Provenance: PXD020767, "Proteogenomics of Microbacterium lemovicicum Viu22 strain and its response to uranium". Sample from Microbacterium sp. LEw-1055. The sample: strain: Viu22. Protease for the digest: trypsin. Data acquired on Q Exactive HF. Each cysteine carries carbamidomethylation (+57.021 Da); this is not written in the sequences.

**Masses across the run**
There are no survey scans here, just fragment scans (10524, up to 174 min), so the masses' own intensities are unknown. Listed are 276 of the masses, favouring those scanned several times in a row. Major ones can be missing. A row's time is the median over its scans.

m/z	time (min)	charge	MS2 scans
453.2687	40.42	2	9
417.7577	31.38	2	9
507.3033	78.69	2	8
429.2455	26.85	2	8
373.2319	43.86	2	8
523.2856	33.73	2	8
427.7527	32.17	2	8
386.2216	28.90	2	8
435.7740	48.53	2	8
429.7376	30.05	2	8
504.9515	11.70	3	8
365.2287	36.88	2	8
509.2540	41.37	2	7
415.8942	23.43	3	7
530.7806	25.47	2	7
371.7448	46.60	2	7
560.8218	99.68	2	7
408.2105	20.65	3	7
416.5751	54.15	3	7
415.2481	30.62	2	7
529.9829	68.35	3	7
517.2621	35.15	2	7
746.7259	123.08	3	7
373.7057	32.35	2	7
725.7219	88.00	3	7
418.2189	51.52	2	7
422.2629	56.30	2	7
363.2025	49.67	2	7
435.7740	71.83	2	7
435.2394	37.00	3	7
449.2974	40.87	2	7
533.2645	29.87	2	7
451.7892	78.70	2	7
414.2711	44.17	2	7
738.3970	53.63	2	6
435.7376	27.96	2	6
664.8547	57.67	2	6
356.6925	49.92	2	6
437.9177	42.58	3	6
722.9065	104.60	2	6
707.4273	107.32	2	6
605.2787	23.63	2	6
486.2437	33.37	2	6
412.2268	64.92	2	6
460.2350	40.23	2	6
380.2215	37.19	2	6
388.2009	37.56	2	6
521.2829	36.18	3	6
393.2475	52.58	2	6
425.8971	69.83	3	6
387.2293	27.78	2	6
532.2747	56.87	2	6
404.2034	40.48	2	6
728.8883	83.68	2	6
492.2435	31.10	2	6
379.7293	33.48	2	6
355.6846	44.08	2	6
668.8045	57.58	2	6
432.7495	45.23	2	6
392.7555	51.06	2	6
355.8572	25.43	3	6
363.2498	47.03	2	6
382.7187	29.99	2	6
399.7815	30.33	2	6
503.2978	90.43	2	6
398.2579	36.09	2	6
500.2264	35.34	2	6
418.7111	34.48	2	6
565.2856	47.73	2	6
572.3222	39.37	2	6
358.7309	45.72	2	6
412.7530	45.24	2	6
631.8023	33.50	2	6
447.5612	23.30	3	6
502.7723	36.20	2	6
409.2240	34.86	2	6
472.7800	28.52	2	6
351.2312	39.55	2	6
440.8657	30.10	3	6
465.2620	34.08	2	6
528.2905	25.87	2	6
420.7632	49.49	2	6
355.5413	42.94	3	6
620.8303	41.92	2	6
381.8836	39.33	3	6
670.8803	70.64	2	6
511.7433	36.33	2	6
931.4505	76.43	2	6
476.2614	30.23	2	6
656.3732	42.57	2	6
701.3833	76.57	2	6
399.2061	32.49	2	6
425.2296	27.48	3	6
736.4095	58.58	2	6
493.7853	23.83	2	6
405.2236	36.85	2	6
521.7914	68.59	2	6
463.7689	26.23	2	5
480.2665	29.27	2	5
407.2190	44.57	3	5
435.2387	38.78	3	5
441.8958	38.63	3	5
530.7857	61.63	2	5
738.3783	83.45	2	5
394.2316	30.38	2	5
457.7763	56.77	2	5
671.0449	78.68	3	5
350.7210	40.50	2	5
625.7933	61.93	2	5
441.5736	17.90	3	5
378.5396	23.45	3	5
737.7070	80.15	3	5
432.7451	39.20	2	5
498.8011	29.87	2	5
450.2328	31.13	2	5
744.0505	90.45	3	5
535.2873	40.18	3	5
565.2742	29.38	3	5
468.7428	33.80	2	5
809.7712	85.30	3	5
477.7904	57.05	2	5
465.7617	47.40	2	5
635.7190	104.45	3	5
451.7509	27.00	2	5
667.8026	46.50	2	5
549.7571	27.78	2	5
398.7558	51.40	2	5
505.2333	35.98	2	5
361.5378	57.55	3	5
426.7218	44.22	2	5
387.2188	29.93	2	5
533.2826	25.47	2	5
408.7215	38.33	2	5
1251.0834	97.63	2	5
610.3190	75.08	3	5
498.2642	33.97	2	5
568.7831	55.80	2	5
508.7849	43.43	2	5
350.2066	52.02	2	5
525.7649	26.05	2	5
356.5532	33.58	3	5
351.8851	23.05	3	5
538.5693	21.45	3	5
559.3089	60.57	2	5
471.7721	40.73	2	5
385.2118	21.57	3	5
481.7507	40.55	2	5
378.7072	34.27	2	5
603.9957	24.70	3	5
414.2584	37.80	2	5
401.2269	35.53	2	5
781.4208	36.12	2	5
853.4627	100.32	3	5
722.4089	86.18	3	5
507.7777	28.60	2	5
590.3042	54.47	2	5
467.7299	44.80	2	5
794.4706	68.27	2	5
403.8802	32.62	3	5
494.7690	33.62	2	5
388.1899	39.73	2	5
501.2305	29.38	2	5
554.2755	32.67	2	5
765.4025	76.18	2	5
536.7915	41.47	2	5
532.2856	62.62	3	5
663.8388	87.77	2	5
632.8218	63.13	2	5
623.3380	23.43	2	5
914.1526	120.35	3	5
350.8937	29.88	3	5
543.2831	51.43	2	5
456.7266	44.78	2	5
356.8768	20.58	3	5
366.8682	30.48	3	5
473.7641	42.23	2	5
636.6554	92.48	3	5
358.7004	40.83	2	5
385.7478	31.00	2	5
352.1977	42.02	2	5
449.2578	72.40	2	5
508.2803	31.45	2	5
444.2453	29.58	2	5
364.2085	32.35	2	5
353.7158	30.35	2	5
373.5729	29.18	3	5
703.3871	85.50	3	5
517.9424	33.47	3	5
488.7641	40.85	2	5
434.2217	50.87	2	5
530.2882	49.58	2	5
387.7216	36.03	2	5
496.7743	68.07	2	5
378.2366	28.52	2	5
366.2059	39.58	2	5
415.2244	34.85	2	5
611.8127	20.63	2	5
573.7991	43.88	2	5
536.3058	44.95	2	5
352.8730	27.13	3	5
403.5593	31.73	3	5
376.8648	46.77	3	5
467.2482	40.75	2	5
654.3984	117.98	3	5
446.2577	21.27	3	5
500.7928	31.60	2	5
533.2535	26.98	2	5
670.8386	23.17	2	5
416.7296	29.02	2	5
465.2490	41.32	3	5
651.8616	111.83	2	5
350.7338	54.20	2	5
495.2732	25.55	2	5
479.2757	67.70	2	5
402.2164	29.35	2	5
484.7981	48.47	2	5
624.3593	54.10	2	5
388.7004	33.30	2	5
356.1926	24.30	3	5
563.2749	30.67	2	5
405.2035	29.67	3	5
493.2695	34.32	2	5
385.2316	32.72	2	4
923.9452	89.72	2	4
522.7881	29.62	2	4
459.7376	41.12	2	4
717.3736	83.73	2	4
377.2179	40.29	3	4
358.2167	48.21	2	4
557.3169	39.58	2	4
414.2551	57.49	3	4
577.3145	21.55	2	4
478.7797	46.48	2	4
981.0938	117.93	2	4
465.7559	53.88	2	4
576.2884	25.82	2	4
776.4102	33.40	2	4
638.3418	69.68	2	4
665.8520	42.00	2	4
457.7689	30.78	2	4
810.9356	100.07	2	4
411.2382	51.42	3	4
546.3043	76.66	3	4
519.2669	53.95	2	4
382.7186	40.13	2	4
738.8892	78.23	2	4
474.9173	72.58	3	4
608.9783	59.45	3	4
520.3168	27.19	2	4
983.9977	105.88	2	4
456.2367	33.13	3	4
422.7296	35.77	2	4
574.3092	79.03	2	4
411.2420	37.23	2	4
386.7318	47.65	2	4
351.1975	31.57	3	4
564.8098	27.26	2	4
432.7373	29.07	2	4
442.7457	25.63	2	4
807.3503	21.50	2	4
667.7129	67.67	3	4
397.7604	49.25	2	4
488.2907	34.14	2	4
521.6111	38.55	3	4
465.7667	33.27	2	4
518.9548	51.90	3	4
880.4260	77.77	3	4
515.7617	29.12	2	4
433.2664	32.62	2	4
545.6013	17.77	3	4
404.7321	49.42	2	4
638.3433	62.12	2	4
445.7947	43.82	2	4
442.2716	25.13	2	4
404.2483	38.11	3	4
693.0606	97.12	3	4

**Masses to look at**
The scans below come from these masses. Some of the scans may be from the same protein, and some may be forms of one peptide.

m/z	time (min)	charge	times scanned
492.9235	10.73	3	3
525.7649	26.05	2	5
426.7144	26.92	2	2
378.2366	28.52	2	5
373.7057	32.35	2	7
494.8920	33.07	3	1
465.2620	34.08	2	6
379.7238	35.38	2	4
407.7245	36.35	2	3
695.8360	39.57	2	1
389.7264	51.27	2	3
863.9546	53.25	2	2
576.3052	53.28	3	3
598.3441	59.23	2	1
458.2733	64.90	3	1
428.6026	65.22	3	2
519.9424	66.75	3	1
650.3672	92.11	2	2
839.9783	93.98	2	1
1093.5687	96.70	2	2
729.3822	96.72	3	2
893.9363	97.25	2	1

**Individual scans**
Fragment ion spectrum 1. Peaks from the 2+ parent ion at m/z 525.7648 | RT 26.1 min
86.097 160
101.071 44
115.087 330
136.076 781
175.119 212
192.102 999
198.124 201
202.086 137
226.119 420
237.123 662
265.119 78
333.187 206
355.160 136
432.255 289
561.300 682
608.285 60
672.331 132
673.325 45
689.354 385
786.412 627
First choice: YTPQEVSAR (99%)
Ion assignments: {"101.071": "Imm-Q", "136.076": "Imm-Y", "175.119": "y1", "198.124": "PQ-CO internal", "226.119": "PQ internal", "237.123": "a2", "265.119": "b2", "333.187": "y3", "355.160": "PQE internal", "432.255": "y4", "561.300": "y5", "672.331": "y6-NH3", "689.354": "y6", "786.412": "y7"}

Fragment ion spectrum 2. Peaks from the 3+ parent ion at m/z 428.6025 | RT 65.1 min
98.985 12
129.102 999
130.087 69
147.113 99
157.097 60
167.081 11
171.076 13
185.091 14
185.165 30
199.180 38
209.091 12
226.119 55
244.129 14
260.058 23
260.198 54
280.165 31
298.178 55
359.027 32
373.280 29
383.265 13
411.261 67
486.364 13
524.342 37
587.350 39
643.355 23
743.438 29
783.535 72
First choice: GVTDKPSLIILK (99%)
Ion assignments: {"129.102": "a2", "130.087": "y1-NH3", "147.113": "y1", "157.097": "b2", "167.081": "PS-H2O internal", "185.091": "PS internal", "244.129": "DK internal", "260.198": "y2", "280.165": "PSL-H2O internal", "298.178": "PSL internal", "373.280": "y3", "383.265": "y7-H2O 2+", "411.261": "PSLI internal", "486.364": "y4", "524.342": "PSLII internal", "783.535": "y7"}

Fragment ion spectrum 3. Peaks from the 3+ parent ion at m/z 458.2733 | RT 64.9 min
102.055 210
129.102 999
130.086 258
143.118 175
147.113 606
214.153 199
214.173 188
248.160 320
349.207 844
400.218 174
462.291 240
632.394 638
First choice: GDKVVELGLITTK (99%)
Ion assignments: {"102.055": "Imm-E", "129.102": "y1-H2O", "130.086": "y1-NH3", "147.113": "y1", "248.160": "y2", "349.207": "y3", "400.218": "b4", "462.291": "y4", "632.394": "y6"}

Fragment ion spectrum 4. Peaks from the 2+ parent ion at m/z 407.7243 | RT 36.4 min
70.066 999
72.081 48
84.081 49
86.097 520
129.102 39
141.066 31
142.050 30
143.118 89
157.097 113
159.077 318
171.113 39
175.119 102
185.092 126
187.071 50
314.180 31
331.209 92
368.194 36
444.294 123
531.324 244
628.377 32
First choice: DAPSIGVR (99%)
Ion assignments: {"70.066": "Imm-P", "72.081": "Imm-V", "86.097": "Imm-L/I", "129.102": "GV-CO internal", "143.118": "IG-CO internal", "157.097": "GV internal", "159.077": "a2", "171.113": "IG internal", "175.119": "y1", "185.092": "PS internal", "187.071": "b2", "314.180": "y3-NH3", "331.209": "y3", "444.294": "y4", "531.324": "y5", "628.377": "y6"}

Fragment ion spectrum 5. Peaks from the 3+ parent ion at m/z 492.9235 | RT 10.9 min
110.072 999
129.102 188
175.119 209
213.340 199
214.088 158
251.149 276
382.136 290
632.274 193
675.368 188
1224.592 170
First choice: LHDEHVAEGVSKR (90%)
Ion assignments: {"110.072": "Imm-H", "175.119": "y1", "251.149": "b2", "382.136": "HDE internal", "632.274": "b5", "675.368": "y6"}

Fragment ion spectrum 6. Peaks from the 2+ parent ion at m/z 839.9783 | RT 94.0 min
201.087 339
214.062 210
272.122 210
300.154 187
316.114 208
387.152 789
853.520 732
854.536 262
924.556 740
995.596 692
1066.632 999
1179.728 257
First choice: IDAEAIAAAPALQVVAR (90%)
Ion assignments: {"201.087": "AE internal", "272.122": "AEA internal", "300.154": "b3", "316.114": "DAE internal", "387.152": "DAEA internal", "853.520": "y8", "924.556": "y9", "995.596": "y10", "1066.632": "y11", "1179.728": "y12"}

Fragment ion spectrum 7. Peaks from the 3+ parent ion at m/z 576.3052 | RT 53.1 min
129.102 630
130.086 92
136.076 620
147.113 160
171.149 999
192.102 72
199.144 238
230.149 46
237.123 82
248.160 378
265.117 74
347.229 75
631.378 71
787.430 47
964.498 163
First choice: VVYTGDKGFEGNIVTK (90%)
Ion assignments: {"129.102": "y1-H2O", "130.086": "y1-NH3", "136.076": "Imm-Y", "147.113": "y1", "171.149": "a2", "199.144": "b2", "230.149": "y2-H2O", "237.123": "YT-CO internal", "248.160": "y2", "265.117": "YT internal", "347.229": "y3", "631.378": "y6"}

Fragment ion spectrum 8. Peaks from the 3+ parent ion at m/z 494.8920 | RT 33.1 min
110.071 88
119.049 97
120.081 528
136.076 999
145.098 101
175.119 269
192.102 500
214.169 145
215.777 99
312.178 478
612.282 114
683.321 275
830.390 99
First choice: YTADTTFAANDHR (90%)
Ion assignments: {"110.071": "Imm-H", "120.081": "Imm-F", "136.076": "Imm-Y", "175.119": "y1", "312.178": "y2", "612.282": "y5", "683.321": "y6", "830.390": "y7"}

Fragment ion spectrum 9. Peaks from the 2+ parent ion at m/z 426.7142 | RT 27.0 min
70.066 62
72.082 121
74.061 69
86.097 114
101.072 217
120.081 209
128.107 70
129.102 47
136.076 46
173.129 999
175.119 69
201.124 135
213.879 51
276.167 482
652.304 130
First choice: TVFNDTR (95%)
Ion assignments: {"72.082": "Imm-V", "74.061": "a1", "120.081": "Imm-F", "173.129": "a2", "175.119": "y1", "201.124": "b2", "276.167": "y2", "652.304": "y5"}

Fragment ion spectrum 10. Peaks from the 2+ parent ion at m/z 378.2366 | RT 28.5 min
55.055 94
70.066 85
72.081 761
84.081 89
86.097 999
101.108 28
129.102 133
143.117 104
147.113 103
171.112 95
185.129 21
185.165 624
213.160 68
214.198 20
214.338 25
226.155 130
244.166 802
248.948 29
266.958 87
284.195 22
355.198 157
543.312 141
First choice: VIAVEPK (90%)
Source protein: Cysteine synthase A (cysK, A0ACD4B229, Microbacterium maritypicum)
Ion assignments: {"70.066": "Imm-P", "72.081": "Imm-V", "84.081": "Imm-K-NH3", "86.097": "Imm-L/I", "101.108": "Imm-K", "129.102": "y1-H2O", "143.117": "AV-CO internal", "147.113": "y1", "171.112": "AV internal", "185.129": "IA internal", "185.165": "a2", "213.160": "b2", "226.155": "y2-H2O", "244.166": "y2", "284.195": "b3", "355.198": "y3-H2O", "543.312": "y5"}

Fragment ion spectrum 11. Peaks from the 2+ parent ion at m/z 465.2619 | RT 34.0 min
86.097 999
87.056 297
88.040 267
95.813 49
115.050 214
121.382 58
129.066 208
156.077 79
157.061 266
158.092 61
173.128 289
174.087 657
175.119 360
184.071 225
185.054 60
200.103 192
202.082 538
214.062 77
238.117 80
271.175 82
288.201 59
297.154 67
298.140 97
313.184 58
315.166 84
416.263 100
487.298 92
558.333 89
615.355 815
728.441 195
First choice: NSLGAAQLR (99%)
Ion assignments: {"86.097": "Imm-L/I", "87.056": "a1", "129.066": "GA internal", "158.092": "y1-NH3", "174.087": "a2", "175.119": "y1", "184.071": "b2-H2O", "185.054": "b2-NH3", "200.103": "AQ internal", "202.082": "b2", "271.175": "y2-NH3", "288.201": "y2", "297.154": "b3-H2O", "298.140": "b3-NH3", "313.184": "AQL internal", "315.166": "b3", "416.263": "y3", "487.298": "y4", "558.333": "y5", "615.355": "y6", "728.441": "y7"}

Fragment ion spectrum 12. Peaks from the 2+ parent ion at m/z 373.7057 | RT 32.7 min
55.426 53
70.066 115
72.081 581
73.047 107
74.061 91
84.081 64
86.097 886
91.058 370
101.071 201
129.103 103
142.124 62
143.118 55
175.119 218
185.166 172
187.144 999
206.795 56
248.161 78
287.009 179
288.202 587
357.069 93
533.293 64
First choice: unidentified

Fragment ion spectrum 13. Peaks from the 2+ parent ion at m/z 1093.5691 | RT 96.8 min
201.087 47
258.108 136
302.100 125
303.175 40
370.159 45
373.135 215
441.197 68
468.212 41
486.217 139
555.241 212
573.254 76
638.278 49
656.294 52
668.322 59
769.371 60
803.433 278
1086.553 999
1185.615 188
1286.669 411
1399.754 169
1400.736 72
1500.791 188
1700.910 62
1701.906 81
First choice: DGEALSLTITVPADTATNIQR (99%)
Ion assignments: {"201.087": "EA internal", "258.108": "GEA internal", "302.100": "b3", "303.175": "y2", "373.135": "b4", "468.212": "b5-H2O", "486.217": "b5", "555.241": "b6-H2O", "573.254": "b6", "668.322": "b7-H2O", "769.371": "b8-H2O", "803.433": "y7", "1086.553": "y10", "1185.615": "y11", "1286.669": "y12", "1399.754": "y13", "1500.791": "y14", "1700.910": "y16", "1701.906": "y16 iso1"}

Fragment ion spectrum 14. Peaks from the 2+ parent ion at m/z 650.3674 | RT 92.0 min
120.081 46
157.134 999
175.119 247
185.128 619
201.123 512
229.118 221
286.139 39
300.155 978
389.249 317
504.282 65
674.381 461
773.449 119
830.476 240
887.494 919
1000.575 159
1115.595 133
First choice: ALDIGGVGLDTLR (99%)
Source protein: DUF885 domain-containing protein (DC432_09140, A0A2T7WIQ5, Microbacterium testaceum)
Ion assignments: {"157.134": "a2", "175.119": "y1", "185.128": "b2", "201.123": "LD-CO internal", "229.118": "LD internal", "286.139": "DIG internal", "300.155": "b3", "389.249": "y3", "504.282": "y4", "674.381": "y6", "773.449": "y7", "830.476": "y8", "887.494": "y9", "1000.575": "y10", "1115.595": "y11"}

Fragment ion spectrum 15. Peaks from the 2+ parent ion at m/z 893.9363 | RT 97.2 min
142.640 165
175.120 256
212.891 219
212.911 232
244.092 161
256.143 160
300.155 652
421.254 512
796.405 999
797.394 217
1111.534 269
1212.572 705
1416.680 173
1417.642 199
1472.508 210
First choice: IADAGFTSVEPYDFVR (90%)
Ion assignments: {"175.120": "y1", "244.092": "DAG internal", "300.155": "b3", "421.254": "y3", "796.405": "y6", "1111.534": "y9", "1212.572": "y10", "1416.680": "y12"}

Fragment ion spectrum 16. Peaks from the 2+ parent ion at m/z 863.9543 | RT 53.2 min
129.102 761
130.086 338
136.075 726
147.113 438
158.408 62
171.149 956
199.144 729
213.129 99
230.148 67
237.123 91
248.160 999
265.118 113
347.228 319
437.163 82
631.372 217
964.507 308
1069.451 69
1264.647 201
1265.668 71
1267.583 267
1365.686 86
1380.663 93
Same neutral mass as scan 7, at another charge and at about the same time. Recurring here: scan 7's b2, y1, y2, y3 and y6.
First choice: VVYTGDKGFEGNIVTK (99%)
Ion assignments: {"129.102": "y1-H2O", "130.086": "y1-NH3", "136.075": "Imm-Y", "147.113": "y1", "171.149": "a2", "199.144": "b2", "230.148": "y2-H2O", "237.123": "YT-CO internal", "248.160": "y2", "265.118": "YT internal", "347.228": "y3", "437.163": "YTGD internal", "631.372": "y6", "964.507": "y9", "1264.647": "y12", "1267.583": "b12", "1365.686": "y13", "1380.663": "b13"}

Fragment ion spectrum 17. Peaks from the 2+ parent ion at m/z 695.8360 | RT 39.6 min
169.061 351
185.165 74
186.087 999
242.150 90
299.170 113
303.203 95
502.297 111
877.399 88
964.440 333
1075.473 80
First choice: GQIQSMEDAQGVK (99%)
Ion assignments: {"169.061": "b2-NH3", "186.087": "b2", "242.150": "QI internal", "299.170": "b3", "303.203": "y3", "502.297": "y5", "877.399": "y8", "964.440": "y9", "1075.473": "y10-NH3"}

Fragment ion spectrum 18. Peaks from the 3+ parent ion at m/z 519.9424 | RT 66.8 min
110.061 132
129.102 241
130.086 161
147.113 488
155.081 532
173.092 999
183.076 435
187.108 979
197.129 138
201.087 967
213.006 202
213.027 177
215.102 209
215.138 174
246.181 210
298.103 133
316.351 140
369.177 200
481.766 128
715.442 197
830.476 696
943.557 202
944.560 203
First choice: EADVAEIDALREVK (90%)
Ion assignments: {"129.102": "y1-H2O", "130.086": "y1-NH3", "147.113": "y1", "173.092": "a2", "183.076": "b2-H2O", "187.108": "DV-CO internal", "201.087": "b2", "215.102": "DV internal", "246.181": "y2", "298.103": "b3-H2O", "715.442": "y6", "830.476": "y7", "943.557": "y8", "944.560": "y8 iso1"}

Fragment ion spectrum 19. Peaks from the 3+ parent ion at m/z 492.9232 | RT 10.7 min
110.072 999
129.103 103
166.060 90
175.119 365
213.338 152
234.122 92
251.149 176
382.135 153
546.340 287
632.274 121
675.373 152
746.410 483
The same precursor as scan 5 and at about the same time. Recurring here: that scan's b2, b5, y1 and y6.
First choice: LHDEHVAEGVSKR (99%)
Ion assignments: {"110.072": "Imm-H", "175.119": "y1", "251.149": "b2", "382.135": "HDE internal", "546.340": "y5", "632.274": "b5", "675.373": "y6", "746.410": "y7"}

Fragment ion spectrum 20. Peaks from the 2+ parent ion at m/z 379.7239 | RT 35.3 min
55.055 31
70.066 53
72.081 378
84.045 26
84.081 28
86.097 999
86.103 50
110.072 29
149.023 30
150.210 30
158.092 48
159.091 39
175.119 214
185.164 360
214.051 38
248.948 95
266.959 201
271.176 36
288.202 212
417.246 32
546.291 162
First choice: no peptide assigned

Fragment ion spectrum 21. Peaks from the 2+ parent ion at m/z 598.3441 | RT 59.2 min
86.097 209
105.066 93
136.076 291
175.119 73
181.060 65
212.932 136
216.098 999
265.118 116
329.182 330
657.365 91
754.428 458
First choice: SQILPPGSLAGR (90%)
Ion assignments: {"86.097": "Imm-L/I", "175.119": "y1", "216.098": "b2", "329.182": "b3", "657.365": "y7", "754.428": "y8"}

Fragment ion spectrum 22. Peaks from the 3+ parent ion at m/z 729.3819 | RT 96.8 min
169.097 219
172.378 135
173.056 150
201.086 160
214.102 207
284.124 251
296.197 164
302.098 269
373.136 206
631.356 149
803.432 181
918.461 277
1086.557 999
The same neutral mass as scan 13, in a different charge state and at about the same time. Shared peaks include that scan's b3, b4, y7 and y10.
First choice: DGEALSLTITVPADTATNIQR (90%)
Ion assignments: {"169.097": "PA internal", "173.056": "b2", "201.086": "EA internal", "284.124": "PAD internal", "302.098": "b3", "373.136": "b4", "631.356": "y5", "803.432": "y7", "918.461": "y8", "1086.557": "y10"}

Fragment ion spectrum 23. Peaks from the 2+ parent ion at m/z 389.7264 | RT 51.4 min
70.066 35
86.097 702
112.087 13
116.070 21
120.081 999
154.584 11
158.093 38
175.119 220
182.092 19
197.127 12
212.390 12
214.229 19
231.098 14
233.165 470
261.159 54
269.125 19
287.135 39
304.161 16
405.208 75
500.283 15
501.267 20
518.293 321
First choice: none found

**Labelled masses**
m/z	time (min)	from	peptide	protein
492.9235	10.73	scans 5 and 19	LHDEHVAEGVSKR	-
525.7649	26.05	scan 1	YTPQEVSAR	-
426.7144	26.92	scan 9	TVFNDTR	-
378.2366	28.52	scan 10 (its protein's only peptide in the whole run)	VIAVEPK	cysK (rests on one peptide)
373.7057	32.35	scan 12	unknown	-
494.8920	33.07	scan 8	YTADTTFAANDHR	-
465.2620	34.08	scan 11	NSLGAAQLR	-
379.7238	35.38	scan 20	unknown	-
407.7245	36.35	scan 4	DAPSIGVR	-
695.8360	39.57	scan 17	GQIQSMEDAQGVK	-
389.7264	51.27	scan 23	unknown	-
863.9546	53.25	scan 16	VVYTGDKGFEGNIVTK	-
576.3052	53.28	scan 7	VVYTGDKGFEGNIVTK	-
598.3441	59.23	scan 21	SQILPPGSLAGR	-
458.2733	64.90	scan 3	GDKVVELGLITTK	-
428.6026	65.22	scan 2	GVTDKPSLIILK	-
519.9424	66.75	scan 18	EADVAEIDALREVK	-
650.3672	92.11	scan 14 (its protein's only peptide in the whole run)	ALDIGGVGLDTLR	DUF885 domain-containing protein (A0A2T7WIQ5) (rests on one peptide)
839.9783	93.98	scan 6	IDAEAIAAAPALQVVAR	-
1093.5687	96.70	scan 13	DGEALSLTITVPADTATNIQR	-
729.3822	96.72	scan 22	DGEALSLTITVPADTATNIQR	-
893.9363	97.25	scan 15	IADAGFTSVEPYDFVR	-